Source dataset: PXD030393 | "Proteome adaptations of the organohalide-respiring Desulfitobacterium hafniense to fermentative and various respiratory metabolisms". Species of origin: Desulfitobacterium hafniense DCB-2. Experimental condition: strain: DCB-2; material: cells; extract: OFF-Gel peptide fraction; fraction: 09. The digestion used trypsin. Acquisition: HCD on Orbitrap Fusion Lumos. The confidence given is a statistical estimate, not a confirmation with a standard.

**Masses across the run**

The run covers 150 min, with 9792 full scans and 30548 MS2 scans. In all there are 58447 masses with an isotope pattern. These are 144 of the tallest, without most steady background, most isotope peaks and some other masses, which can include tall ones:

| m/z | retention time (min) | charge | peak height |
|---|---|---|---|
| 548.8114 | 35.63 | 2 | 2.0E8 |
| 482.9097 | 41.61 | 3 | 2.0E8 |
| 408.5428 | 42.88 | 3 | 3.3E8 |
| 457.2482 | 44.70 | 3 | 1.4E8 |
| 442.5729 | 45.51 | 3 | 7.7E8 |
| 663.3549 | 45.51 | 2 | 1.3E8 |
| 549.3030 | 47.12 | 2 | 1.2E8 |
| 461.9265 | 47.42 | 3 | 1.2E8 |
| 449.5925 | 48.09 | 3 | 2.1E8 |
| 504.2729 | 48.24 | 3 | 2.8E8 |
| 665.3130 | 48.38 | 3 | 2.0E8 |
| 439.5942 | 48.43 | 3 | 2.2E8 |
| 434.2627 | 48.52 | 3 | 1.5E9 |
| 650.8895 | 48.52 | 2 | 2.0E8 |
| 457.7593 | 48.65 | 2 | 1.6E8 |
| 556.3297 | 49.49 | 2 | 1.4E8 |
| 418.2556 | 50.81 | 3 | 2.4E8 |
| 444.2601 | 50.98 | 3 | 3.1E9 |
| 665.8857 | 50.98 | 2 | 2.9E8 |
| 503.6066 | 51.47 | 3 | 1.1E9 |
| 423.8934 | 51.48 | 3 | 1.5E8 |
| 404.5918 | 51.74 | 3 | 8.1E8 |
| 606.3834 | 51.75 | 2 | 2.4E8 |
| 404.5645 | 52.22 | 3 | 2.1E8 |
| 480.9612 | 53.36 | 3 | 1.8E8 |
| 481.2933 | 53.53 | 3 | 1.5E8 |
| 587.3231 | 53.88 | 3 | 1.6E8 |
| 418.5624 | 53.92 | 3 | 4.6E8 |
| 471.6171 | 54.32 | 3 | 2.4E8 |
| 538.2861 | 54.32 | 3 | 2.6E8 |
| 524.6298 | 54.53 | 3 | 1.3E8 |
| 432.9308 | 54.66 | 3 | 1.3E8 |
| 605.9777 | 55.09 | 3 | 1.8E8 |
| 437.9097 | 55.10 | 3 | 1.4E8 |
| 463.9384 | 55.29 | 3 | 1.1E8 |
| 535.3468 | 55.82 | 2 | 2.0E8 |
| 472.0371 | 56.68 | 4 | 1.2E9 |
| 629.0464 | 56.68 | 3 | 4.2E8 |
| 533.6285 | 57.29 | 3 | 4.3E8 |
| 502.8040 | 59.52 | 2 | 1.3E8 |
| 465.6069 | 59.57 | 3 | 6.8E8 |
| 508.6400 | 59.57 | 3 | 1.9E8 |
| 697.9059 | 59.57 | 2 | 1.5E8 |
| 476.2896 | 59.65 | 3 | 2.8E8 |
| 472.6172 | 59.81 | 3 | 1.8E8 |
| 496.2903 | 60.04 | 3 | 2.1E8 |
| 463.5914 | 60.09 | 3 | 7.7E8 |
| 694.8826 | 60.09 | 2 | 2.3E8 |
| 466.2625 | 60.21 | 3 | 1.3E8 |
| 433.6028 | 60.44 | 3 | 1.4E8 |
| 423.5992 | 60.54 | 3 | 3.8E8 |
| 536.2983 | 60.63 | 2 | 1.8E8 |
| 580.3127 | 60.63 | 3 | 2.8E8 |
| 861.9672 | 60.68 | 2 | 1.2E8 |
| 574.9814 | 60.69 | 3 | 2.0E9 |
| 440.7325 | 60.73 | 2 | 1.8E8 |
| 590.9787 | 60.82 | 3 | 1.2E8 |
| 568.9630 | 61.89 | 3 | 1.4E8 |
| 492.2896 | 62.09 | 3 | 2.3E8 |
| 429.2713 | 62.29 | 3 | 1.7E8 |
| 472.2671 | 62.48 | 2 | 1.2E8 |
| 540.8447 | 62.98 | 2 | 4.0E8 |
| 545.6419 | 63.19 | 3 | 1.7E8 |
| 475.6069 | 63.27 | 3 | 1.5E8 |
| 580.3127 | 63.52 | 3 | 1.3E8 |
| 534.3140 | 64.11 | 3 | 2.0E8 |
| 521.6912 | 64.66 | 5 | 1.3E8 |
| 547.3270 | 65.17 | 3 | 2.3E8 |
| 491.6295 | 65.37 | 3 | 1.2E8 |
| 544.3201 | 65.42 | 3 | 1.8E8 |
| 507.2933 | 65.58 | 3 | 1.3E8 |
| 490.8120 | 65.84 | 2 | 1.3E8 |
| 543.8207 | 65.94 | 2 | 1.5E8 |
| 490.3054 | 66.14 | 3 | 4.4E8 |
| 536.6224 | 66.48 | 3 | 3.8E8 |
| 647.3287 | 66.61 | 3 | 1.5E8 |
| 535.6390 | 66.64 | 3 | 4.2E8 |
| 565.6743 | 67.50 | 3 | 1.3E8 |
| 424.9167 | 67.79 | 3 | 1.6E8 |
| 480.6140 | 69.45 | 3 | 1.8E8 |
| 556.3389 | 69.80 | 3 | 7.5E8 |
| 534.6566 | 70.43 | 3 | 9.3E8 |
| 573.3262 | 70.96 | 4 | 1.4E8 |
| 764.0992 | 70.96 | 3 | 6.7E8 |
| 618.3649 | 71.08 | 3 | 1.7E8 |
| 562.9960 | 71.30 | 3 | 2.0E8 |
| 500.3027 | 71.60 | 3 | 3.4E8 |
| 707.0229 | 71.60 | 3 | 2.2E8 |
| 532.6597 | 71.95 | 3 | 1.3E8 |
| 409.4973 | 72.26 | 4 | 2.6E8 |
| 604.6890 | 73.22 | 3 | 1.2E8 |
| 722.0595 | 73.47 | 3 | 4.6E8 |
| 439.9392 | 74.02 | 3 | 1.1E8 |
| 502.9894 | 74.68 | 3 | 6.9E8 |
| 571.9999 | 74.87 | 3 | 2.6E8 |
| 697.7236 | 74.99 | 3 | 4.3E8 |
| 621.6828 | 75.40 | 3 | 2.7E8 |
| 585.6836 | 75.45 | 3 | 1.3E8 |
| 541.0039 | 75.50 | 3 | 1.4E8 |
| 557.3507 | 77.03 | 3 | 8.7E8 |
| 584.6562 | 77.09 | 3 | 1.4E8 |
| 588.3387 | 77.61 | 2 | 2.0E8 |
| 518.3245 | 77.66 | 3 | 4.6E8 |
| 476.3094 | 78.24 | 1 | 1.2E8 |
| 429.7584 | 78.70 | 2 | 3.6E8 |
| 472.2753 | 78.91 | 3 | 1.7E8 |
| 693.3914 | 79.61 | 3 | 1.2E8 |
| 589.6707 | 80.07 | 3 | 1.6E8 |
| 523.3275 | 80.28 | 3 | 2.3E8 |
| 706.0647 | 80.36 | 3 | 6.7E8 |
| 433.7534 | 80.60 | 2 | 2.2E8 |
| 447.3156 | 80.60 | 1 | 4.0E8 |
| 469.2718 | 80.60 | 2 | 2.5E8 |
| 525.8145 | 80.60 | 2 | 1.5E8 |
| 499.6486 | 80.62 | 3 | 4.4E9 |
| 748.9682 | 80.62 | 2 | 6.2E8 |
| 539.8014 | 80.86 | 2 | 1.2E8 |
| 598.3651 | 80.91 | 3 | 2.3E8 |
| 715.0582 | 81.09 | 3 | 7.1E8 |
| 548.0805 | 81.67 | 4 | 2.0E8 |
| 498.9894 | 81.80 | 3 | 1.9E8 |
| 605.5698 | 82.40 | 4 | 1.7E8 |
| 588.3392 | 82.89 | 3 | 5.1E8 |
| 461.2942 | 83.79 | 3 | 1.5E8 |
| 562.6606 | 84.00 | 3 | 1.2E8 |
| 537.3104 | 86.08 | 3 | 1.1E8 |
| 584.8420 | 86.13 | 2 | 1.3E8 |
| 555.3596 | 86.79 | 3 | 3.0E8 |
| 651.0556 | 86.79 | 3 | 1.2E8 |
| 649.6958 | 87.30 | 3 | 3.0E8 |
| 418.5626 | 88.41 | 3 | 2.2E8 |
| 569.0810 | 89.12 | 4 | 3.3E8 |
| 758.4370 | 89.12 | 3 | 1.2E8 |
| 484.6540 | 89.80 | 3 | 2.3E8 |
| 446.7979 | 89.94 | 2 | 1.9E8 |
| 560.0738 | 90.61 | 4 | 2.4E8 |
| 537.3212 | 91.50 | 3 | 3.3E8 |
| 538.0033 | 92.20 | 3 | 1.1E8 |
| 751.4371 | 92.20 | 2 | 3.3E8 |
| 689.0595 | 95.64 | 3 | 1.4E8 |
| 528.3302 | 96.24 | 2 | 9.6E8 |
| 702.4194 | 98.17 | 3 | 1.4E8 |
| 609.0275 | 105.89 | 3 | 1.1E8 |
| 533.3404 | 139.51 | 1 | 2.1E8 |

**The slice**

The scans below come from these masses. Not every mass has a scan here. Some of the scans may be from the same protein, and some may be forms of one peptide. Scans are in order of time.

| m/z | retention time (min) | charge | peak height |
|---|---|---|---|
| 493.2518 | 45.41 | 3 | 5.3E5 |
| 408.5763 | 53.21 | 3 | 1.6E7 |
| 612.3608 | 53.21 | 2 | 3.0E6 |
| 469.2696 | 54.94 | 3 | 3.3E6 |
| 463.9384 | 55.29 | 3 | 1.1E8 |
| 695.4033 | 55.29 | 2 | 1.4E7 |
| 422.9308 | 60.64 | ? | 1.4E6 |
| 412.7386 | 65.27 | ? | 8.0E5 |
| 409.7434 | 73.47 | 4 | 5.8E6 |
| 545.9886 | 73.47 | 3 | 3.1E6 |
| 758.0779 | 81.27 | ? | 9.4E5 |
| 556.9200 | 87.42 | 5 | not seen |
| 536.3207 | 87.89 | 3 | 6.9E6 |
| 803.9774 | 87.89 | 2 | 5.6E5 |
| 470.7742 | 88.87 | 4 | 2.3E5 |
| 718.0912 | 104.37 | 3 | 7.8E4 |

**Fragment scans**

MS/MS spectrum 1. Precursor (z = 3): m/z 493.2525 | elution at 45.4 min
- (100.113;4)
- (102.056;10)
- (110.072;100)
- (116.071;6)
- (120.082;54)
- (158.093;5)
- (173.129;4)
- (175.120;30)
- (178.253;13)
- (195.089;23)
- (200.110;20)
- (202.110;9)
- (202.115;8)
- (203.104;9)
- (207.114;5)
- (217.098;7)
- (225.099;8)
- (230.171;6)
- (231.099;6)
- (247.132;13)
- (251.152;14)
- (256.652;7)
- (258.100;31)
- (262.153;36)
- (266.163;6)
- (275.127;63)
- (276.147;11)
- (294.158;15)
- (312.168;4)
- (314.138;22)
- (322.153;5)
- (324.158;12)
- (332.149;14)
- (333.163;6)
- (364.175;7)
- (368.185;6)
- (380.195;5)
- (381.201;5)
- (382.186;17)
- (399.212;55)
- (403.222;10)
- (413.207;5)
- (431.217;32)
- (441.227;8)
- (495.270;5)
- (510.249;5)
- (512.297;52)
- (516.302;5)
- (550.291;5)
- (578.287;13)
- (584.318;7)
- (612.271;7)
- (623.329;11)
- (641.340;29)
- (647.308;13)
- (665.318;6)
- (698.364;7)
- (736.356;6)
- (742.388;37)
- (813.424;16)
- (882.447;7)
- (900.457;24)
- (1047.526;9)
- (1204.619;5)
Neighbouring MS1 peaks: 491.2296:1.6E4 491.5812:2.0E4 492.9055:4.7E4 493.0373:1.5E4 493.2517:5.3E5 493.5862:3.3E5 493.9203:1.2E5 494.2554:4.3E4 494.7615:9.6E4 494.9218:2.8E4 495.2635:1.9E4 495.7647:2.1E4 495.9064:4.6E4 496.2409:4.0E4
What each peak is: {"y1 +R": 175.12, "y2 +S": 262.15, "y3 +H": 399.21, "y3^2+": 200.11, "y4 +L": 512.30, "y4^2+": 256.65, "y5 +E": 641.34, "y6 +T": 742.39, "y7 +A": 813.42, "y8 +S": 900.46, "y9 +F": 1047.53, "b2 +HH": 275.13, "b3 +G": 332.15, "b4 +V": 431.22, "b5 +F": 578.29, "b6 +S": 665.32, "b6^2+": 333.16, "b7 +A": 736.36, "y1-17": 158.09, "y3-18": 381.20, "y3-17": 382.19, "y4-17": 495.27, "y5-18": 623.33, "y5-18^2+": 312.17, "y8-18": 882.45, "b3-18": 314.14, "b4-18": 413.21, "b6-18": 647.31, "b6-18^2+": 324.16, "a2": 247.13, "a4": 403.22, "a5": 550.29, "int. HG": 195.09, "int. TE-28": 203.10, "int. HS": 225.10, "int. TE": 231.10, "int. LH": 251.15, "int. HGV": 294.16, "int. ELH": 380.20, "int. HGVF": 441.23, "imm(E)": 102.06, "imm(H)": 110.07, "imm(F)": 120.08}
Top candidate: HHGVFSATELHSR
Certainty: secure, 99%

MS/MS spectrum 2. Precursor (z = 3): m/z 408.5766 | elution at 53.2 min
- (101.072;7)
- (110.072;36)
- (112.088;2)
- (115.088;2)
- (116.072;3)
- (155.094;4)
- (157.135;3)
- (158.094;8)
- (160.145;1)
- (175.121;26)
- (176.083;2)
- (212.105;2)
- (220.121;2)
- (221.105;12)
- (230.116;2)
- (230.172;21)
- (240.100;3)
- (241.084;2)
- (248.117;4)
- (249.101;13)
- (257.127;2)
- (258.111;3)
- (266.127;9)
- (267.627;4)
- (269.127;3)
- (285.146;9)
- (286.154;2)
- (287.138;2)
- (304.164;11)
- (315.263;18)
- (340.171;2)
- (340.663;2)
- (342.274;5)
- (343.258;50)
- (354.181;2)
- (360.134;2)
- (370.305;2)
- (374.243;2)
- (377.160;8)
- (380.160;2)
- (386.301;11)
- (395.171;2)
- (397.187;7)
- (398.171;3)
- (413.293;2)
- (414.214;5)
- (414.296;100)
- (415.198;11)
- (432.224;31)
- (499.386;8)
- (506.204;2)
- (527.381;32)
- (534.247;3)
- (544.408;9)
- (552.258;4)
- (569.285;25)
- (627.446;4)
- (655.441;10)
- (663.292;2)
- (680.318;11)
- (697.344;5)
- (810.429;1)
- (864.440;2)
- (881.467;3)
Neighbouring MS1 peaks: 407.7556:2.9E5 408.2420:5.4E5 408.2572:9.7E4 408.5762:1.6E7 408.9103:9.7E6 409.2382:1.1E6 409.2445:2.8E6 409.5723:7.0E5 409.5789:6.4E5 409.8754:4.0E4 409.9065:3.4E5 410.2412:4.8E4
What each peak is: {"y1 +R": 175.12, "y2 +E": 304.16, "y3 +Q": 432.22, "y4 +H": 569.29, "y4^2+": 285.15, "y5 +Q": 697.34, "y6 +L": 810.43, "y7 +A": 881.47, "b1 +(tmt)-I": 343.26, "b2 +A": 414.30, "b3 +L": 527.38, "b4 +Q": 655.44, "y1-17": 158.09, "y2-18": 286.15, "y2-17": 287.14, "y3-18": 414.21, "y3-17": 415.20, "y4-17": 552.26, "y5-17": 680.32, "y5-18^2+": 340.17, "y5-17^2+": 340.66, "y7-17": 864.44, "a1": 315.26, "a2": 386.30, "a3": 499.39, "a4": 627.45, "int. QE-28": 230.12, "int. QE-18": 240.10, "int. QE": 258.11, "int. QH": 266.13, "int. HQE-18": 377.16, "int. HQE": 395.17, "imm(Q)": 101.07, "imm(H)": 110.07, "imm(R-17)": 112.09, "whole tag": 230.17}
Top candidate: (tmt)-IALQHQER
Certainty: secure, 99%

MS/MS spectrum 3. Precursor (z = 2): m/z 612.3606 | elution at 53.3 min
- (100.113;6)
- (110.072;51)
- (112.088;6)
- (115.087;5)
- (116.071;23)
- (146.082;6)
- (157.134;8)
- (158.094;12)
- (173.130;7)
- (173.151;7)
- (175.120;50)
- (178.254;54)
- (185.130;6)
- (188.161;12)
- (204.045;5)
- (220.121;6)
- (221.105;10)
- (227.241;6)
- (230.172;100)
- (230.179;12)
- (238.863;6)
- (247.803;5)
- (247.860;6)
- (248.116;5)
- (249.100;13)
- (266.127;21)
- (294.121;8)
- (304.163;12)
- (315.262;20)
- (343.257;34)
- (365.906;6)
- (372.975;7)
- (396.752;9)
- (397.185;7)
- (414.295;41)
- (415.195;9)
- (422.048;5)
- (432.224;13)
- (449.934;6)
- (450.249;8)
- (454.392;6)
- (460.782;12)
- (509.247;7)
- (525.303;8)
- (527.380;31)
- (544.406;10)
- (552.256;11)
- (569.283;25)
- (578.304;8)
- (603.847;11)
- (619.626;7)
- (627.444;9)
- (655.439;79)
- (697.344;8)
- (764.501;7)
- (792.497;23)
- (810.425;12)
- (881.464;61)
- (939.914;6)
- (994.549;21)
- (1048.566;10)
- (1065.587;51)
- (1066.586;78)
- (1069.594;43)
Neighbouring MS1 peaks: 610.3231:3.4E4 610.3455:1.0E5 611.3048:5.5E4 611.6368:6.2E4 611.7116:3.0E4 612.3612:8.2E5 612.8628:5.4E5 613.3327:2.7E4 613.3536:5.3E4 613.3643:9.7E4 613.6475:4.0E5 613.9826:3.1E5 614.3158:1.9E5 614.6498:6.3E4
Same neutral mass as scan 2, at another charge and at about the same time. Shared peaks include that scan's b4, y1, y2, y3, y4, y5, y6 and y7.
What each peak is: {"y1 +R": 175.12, "y2 +E": 304.16, "y3 +Q": 432.22, "y4 +H": 569.28, "y5 +Q": 697.34, "y6 +L": 810.43, "y7 +A": 881.46, "b1 +(tmt)-I": 343.26, "b2 +A": 414.30, "b3 +L": 527.38, "b4 +Q": 655.44, "b5 +H": 792.50, "b5^2+": 396.75, "b6^2+ +Q": 460.78, "b7^2+ +E": 525.30, "y1-17": 158.09, "y3-17": 415.20, "y4-17": 552.26, "a1": 315.26, "a4": 627.44, "a5": 764.50, "p-17^2+": 603.85, "int. AL-28": 157.13, "int. AL": 185.13, "int. QH": 266.13, "int. ALQH": 450.25, "imm(H)": 110.07, "imm(R-17)": 112.09, "whole tag": 230.17}
Top candidate: (tmt)-IALQHQER
Certainty: secure, 99%

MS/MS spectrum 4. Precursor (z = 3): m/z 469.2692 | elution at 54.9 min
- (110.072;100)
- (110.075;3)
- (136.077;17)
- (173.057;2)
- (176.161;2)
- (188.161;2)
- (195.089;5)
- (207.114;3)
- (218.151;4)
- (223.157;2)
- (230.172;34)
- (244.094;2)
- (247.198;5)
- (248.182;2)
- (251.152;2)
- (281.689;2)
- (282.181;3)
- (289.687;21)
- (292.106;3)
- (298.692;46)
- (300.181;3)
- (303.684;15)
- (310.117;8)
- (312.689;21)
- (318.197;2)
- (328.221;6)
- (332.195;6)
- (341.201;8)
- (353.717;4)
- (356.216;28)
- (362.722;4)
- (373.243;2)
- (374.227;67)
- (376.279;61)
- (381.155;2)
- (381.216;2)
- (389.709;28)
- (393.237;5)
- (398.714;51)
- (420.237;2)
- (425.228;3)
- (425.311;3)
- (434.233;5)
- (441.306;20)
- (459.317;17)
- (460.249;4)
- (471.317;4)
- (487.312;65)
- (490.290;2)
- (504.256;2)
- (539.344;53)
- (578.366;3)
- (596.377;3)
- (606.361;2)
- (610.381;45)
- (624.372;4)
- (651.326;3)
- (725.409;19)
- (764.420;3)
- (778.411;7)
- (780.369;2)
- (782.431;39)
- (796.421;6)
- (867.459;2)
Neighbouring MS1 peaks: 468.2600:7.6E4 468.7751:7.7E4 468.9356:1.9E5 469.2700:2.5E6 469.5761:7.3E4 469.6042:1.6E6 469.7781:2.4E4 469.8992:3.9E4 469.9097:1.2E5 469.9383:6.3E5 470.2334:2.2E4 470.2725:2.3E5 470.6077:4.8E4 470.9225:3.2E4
What each peak is: nothing assigned
Top candidate: no reliable match

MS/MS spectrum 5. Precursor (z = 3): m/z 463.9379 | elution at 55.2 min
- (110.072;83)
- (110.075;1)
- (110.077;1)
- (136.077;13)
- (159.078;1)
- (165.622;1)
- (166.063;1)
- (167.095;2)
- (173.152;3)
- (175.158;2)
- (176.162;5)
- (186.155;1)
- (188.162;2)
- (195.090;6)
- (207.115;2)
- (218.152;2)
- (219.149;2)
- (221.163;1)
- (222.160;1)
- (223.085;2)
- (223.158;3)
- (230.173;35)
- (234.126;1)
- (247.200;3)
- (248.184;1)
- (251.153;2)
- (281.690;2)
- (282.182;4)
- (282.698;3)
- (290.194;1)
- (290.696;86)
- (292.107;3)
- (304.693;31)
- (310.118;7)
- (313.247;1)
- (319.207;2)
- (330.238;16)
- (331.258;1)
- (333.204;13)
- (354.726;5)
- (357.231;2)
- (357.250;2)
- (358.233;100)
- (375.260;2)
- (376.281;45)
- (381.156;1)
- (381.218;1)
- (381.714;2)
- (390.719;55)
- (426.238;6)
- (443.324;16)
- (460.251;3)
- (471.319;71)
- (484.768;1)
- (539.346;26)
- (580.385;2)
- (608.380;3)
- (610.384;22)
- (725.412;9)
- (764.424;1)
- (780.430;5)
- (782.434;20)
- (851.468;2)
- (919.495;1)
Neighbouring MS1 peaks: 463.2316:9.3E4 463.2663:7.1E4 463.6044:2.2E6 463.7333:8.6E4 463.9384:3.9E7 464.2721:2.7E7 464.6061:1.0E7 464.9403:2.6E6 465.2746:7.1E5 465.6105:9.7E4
What each peak is: {"y1 +K(tmt)": 376.28, "y2 +Y": 539.35, "y3 +A": 610.38, "y4 +D": 725.41, "y5 +G": 782.43, "y6 +H": 919.50, "y6^2+": 460.25, "b1 +(tmt)-Q": 358.23, "b2 +L": 471.32, "b3 +H": 608.38, "b3^2+": 304.69, "b4^2+ +G": 333.20, "b5 +D": 780.43, "b5^2+": 390.72, "b6 +A": 851.47, "b6^2+": 426.24, "y5-18": 764.42, "b5-18^2+": 381.71, "a1": 330.24, "a2": 443.32, "a3": 580.39, "int. HG-28": 167.10, "int. HG": 195.09, "int. LH-28": 223.16, "int. LH": 251.15, "int. HGD": 310.12, "int. HGDA": 381.16, "imm(H)": 110.07, "imm(Y)": 136.08, "whole tag": 230.17}
Top candidate: (tmt)-QLHGDAYK(tmt)
Certainty: secure, 99%

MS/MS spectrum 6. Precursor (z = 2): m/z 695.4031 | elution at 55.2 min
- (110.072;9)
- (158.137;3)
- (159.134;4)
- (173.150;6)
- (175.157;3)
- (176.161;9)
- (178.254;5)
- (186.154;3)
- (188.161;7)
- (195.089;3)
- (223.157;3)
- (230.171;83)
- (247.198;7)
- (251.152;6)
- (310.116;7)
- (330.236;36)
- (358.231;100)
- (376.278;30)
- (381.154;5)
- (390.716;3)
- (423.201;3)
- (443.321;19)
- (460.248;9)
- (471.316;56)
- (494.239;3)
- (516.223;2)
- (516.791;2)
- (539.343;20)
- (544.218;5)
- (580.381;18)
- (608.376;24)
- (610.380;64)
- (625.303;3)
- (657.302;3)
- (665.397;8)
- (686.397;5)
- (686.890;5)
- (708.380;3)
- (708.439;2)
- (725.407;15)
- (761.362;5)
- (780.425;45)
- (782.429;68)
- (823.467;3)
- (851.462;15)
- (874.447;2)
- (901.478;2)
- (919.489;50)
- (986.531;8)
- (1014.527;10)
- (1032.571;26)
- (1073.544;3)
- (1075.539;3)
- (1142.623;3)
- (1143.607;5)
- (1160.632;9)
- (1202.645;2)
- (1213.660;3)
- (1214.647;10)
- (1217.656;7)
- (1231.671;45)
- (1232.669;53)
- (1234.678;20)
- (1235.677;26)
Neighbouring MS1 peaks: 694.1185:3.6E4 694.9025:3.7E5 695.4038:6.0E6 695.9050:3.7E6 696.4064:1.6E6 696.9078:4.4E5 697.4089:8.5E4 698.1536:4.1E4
Same neutral mass as scan 5, at another charge and at about the same time. Shared peaks include that scan's b6, y1, y2, y3, y4, y5, y6 and y6^2+.
What each peak is: {"y1 +K(tmt)": 376.28, "y2 +Y": 539.34, "y3 +A": 610.38, "y4 +D": 725.41, "y5 +G": 782.43, "y6 +H": 919.49, "y6^2+": 460.25, "y7 +L": 1032.57, "y7^2+": 516.79, "b1 +(tmt)-Q": 358.23, "b2 +L": 471.32, "b3 +H": 608.38, "b4 +G": 665.40, "b5 +D": 780.43, "b5^2+": 390.72, "b6 +A": 851.46, "b7 +Y": 1014.53, "y4-17": 708.38, "y6-18": 901.48, "a1": 330.24, "a2": 443.32, "a3": 580.38, "a6": 823.47, "a7": 986.53, "p-18^2+": 686.40, "p-17^2+": 686.89, "int. HG": 195.09, "int. LH-28": 223.16, "int. LH": 251.15, "int. HGD": 310.12, "int. HGDA": 381.15, "int. LHGD": 423.20, "imm(H)": 110.07, "whole tag": 230.17}
Top candidate: (tmt)-QLHGDAYK(tmt)
Certainty: secure, 99%

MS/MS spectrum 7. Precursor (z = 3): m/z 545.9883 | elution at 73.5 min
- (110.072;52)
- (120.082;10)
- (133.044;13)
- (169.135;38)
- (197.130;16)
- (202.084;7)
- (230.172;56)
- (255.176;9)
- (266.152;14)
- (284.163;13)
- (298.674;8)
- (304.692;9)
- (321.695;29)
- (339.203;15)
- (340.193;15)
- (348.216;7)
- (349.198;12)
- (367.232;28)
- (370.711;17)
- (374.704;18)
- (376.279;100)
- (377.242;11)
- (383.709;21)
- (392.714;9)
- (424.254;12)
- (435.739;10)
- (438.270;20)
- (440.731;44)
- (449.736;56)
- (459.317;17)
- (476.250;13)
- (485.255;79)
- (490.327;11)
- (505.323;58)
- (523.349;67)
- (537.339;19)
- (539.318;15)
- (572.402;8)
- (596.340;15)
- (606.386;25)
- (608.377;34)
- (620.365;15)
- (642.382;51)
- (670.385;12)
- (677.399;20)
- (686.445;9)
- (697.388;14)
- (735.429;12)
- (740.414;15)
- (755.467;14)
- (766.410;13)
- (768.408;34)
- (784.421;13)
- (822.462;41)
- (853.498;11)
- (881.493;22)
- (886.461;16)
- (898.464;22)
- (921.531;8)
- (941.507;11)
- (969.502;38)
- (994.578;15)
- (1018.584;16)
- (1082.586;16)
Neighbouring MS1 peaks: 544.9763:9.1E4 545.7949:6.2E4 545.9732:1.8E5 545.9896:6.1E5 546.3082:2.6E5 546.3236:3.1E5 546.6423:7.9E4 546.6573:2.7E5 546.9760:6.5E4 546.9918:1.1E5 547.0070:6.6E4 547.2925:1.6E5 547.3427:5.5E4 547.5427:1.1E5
What each peak is: {"y1 +K(tmt)": 376.28, "y2 +E": 505.32, "y3 +H": 642.38, "y3^2+": 321.70, "y4 +L": 755.47, "b1 +(tmt)-H": 367.23, "b2 +G": 424.25, "b3 +L": 537.34, "b4 +A": 608.38, "b4^2+": 304.69, "b5 +C(cam)": 768.41, "b6 +L": 881.49, "b7 +L": 994.58, "y7-17": 1082.59, "a5": 740.41, "a6": 853.50, "imm(H)": 110.07, "imm(C(cam))": 133.04, "whole tag": 230.17}
Top candidate: (tmt)-HGLAC(cam)LLHEK(tmt)
Certainty: secure, 99%

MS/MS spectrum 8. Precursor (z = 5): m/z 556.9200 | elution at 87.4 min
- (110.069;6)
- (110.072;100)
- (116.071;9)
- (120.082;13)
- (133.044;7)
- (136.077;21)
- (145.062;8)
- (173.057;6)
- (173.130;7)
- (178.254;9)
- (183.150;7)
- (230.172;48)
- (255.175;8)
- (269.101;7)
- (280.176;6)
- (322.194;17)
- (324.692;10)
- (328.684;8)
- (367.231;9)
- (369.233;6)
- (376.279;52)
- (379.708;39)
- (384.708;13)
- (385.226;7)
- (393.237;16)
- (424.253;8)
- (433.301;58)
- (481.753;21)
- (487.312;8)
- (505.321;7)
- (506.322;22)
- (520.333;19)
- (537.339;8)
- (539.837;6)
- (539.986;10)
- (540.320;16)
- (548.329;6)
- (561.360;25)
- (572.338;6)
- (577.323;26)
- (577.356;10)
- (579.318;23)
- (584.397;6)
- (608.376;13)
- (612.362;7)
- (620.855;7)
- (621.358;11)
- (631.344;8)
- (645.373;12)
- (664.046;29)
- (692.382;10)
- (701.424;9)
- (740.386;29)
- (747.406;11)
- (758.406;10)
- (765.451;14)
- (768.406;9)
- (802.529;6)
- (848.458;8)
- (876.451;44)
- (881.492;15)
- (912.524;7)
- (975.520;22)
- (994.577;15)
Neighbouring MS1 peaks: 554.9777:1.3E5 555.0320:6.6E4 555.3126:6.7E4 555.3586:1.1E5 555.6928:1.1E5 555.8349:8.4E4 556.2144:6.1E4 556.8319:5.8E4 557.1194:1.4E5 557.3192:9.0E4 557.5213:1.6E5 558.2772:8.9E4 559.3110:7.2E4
Relative to scan 7, the neutral mass is about 1144.62 Da heavier. The peaks in common include that scan's b1, b2, b3, b4, b5, b6, b7 and y1.
What each peak is: {"y1 +K(tmt)": 376.28, "y2 +G": 433.30, "y3 +S": 520.33, "y4 +G": 577.36, "y5 +N(deam)": 692.38, "b1 +(tmt)-H": 367.23, "b2 +G": 424.25, "b3 +L": 537.34, "b4 +A": 608.38, "b5 +C(cam)": 768.41, "b5^2+": 384.71, "b6 +L": 881.49, "b7 +L": 994.58, "b10^3+ +HEK(tmt)": 539.99, "b11^3+ +P": 572.34, "b12^3+ +F": 621.36, "b14^3+ +AG": 664.05, "y4-18^2+": 280.18, "int. GS": 145.06, "int. N(deam)G": 173.06, "int. EK(tmt)": 487.31, "imm(H)": 110.07, "imm(F)": 120.08, "imm(C(cam))": 133.04, "whole tag": 230.17, "b10^3+ iso1": 540.32}
Top candidate: (tmt)-HGLAC(cam)LLHEK(tmt)PFAGVN(deam)GSGK(tmt)
Certainty: probable, 90%

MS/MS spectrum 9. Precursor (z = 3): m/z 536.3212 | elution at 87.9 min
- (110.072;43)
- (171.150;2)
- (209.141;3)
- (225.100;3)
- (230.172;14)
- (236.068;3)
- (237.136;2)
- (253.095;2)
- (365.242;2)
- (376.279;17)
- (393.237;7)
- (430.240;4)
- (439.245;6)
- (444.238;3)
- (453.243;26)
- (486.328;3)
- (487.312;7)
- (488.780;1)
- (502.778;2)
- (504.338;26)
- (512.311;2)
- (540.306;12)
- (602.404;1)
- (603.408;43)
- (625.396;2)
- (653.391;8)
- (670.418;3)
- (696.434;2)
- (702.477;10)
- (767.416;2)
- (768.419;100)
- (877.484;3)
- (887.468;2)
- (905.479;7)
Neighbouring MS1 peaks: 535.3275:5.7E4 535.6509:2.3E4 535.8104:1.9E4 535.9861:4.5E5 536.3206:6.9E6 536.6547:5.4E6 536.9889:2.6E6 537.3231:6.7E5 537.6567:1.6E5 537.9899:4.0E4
What each peak is: {"y1 +K(tmt)": 376.28, "y2 +Q": 504.34, "y3 +V": 603.41, "y4 +V": 702.48, "b1 +(tmt)-Y": 393.24, "b2 +F": 540.31, "b3 +L": 653.39, "b4 +D": 768.42, "b5 +H": 905.48, "b5^2+": 453.24, "b6^2+ +V": 502.78, "y2-18": 486.33, "y2-17": 487.31, "b5-18": 887.47, "b5-18^2+": 444.24, "a1": 365.24, "a2": 512.31, "a3": 625.40, "a5": 877.48, "int. HV-28": 209.14, "int. DH-28": 225.10, "int. HV": 237.14, "int. DH": 253.10, "imm(H)": 110.07, "whole tag": 230.17}
Top candidate: (tmt)-YFLDHVVQK(tmt)
Certainty: secure, 99%

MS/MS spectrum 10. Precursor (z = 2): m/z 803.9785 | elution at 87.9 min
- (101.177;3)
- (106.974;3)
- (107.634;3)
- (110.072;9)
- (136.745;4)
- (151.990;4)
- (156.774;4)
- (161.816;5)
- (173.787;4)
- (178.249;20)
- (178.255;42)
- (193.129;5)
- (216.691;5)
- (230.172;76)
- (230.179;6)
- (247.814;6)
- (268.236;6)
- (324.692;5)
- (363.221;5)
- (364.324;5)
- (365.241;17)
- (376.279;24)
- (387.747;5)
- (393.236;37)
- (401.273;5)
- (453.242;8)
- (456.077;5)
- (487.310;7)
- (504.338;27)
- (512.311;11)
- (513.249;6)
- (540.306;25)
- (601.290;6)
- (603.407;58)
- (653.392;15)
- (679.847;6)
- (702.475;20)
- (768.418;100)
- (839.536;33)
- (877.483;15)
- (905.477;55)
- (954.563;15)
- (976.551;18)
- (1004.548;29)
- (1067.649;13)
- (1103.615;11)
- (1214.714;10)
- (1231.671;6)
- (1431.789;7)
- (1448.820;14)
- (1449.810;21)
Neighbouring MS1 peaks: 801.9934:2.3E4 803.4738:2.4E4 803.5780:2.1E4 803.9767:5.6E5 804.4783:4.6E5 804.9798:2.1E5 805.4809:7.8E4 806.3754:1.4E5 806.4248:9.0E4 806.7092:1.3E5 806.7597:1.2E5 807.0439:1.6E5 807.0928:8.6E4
The same neutral mass as scan 9, in a different charge state and at about the same time. Shared peaks include scan 9's b3, b4, b5, b5^2+, y1, y2, y3 and y4.
What each peak is: {"y1 +K(tmt)": 376.28, "y2 +Q": 504.34, "y3 +V": 603.41, "y4 +V": 702.48, "y5 +H": 839.54, "y6 +D": 954.56, "y7 +L": 1067.65, "y8 +F": 1214.71, "b1 +(tmt)-Y": 393.24, "b2 +F": 540.31, "b3 +L": 653.39, "b4 +D": 768.42, "b5 +H": 905.48, "b5^2+": 453.24, "b6 +V": 1004.55, "b7 +V": 1103.62, "b8 +Q": 1231.67, "y2-17": 487.31, "a1": 365.24, "a2": 512.31, "a5": 877.48, "a6": 976.55, "int. FLDH": 513.25, "imm(H)": 110.07, "whole tag": 230.17}
Top candidate: (tmt)-YFLDHVVQK(tmt)
Certainty: secure, 99%

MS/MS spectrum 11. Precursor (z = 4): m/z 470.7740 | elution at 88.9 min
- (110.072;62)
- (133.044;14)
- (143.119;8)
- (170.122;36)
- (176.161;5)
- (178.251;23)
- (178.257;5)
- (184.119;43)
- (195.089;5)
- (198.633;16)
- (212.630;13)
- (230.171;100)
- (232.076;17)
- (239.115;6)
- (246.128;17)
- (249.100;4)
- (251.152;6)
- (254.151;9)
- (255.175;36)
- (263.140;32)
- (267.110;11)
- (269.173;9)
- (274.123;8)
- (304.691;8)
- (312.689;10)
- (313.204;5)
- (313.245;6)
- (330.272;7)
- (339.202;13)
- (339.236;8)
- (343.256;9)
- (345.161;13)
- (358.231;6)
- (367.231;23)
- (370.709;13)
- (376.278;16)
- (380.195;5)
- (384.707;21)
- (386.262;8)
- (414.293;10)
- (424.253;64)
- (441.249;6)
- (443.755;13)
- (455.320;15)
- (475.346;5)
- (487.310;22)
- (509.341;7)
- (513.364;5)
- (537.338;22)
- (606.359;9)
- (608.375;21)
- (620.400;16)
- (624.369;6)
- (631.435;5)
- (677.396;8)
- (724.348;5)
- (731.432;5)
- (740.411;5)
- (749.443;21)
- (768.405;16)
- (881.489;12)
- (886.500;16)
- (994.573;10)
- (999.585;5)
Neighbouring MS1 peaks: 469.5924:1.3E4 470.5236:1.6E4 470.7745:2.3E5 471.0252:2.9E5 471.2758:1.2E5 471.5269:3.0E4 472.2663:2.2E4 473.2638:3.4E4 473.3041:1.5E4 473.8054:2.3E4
Compared with scan 7, this peptide measures about 244.12 Da heavier. Shared peaks include that scan's b1, b2, b3, b4, b4^2+, b5, b6 and b7. Shifted by that mass, divided by the ion's charge: scan 7's y1 to 620.40 (y3 here), y2 to 749.44 (y4 here), y3 to 886.50 (y5 here), y3^2+ to 443.76 (y5^2+ here), y4 to 999.59 (y6 here).
What each peak is: {"y2 +PF": 263.14, "y3 +K(tmt)": 620.40, "y4 +E": 749.44, "y5 +H": 886.50, "y5^2+": 443.76, "y6 +L": 999.59, "b1 +(tmt)-H": 367.23, "b1^2+": 184.12, "b2 +G": 424.25, "b2^2+": 212.63, "b3 +L": 537.34, "b3^2+": 269.17, "b4 +A": 608.38, "b4^2+": 304.69, "b5 +C(cam)": 768.41, "b5^2+": 384.71, "b6 +L": 881.49, "b6^2+": 441.25, "b7 +L": 994.57, "y4-18": 731.43, "a1": 339.24, "a3": 509.34, "a5": 740.41, "int. AC(cam)": 232.08, "int. HE-28": 239.12, "int. C(cam)L-28": 246.13, "int. HE-18": 249.10, "int. LH": 251.15, "int. HE": 267.11, "int. C(cam)L": 274.12, "int. LAC(cam)": 345.16, "int. LHE": 380.20, "int. K(tmt)P": 455.32, "int. EK(tmt)": 487.31, "int. HEK(tmt)-18": 606.36, "int. HEK(tmt)": 624.37, "imm(H)": 110.07, "imm(C(cam))": 133.04, "whole tag": 230.17}
Top candidate: (tmt)-HGLAC(cam)LLHEK(tmt)PF
Certainty: secure, 99%

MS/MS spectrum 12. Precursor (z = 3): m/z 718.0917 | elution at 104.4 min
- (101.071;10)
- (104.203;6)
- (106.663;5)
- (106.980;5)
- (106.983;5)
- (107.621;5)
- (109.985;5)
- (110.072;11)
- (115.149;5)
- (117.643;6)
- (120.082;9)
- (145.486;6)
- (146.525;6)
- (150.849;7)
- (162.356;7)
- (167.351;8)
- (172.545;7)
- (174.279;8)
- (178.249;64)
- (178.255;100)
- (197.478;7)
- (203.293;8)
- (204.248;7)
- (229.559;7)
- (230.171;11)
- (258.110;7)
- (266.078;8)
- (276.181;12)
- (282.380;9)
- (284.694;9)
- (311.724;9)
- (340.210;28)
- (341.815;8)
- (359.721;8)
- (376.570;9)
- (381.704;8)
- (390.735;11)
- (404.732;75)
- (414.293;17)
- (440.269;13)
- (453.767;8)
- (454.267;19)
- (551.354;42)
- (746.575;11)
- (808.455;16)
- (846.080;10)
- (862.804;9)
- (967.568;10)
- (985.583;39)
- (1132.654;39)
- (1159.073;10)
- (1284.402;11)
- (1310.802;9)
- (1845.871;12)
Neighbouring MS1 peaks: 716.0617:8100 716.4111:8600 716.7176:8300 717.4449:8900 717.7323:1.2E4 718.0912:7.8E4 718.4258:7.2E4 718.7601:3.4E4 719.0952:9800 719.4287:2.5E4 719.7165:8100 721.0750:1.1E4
What each peak is: {"y10": 985.58, "y11 +F": 1132.65, "b2 +(tmt)-IA": 414.29, "b3 +H": 551.35, "b3^2+": 276.18, "b4^2+ +Q": 340.21, "b5 +E": 808.46, "b5^2+": 404.73, "b6^2+ +V": 454.27, "y10-18": 967.57, "imm(Q)": 101.07, "imm(H)": 110.07, "imm(F)": 120.08, "whole tag": 230.17}
Top candidate: (tmt)-IAHQEVIFGGLGQALTIR
Certainty: probable, 90%

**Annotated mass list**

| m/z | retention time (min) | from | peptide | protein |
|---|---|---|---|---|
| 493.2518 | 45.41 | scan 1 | HHGVFSATELHSR | Glutamine synthetase catalytic region (B8G265) |
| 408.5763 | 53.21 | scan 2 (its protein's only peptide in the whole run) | (tmt)-IALQHQER | Metal dependent phosphohydrolase (B8G2K4) (rests on one peptide) |
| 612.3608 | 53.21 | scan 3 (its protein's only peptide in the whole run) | (tmt)-IALQHQER | Metal dependent phosphohydrolase (B8G2K4) (rests on one peptide) |
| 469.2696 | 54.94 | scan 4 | no label | - |
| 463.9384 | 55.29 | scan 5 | (tmt)-QLHGDAYK(tmt) | Glutamine synthetase catalytic region (B8G265) |
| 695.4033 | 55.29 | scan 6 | (tmt)-QLHGDAYK(tmt) | Glutamine synthetase catalytic region (B8G265) |
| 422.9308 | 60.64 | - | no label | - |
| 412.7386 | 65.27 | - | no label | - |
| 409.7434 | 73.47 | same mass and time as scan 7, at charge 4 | (tmt)-HGLAC(cam)LLHEK(tmt) | Glutamine synthetase catalytic region (B8G265) |
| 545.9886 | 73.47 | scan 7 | (tmt)-HGLAC(cam)LLHEK(tmt) | Glutamine synthetase catalytic region (B8G265) |
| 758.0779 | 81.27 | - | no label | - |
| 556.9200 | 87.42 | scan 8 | (tmt)-HGLAC(cam)LLHEK(tmt)PFAGVN(deam)GSGK(tmt) | Glutamine synthetase catalytic region (B8G265) |
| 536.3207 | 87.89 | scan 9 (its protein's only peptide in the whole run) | (tmt)-YFLDHVVQK(tmt) | ABC transporter related (B8FU84) (rests on one peptide) |
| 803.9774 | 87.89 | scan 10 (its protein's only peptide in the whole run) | (tmt)-YFLDHVVQK(tmt) | ABC transporter related (B8FU84) (rests on one peptide) |
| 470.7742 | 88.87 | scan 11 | (tmt)-HGLAC(cam)LLHEK(tmt)PF | Glutamine synthetase catalytic region (B8G265) |
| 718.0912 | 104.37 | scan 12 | (tmt)-IAHQEVIFGGLGQALTIR | dapB |

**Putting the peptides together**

- Scans 1, 5, 6, 7, 8 and 11: 5 peptides of Glutamine synthetase catalytic region (Dhaf_1327, B8G265). These scans cover residues 300-319, 547-559 and 646-653 of its 697 residues.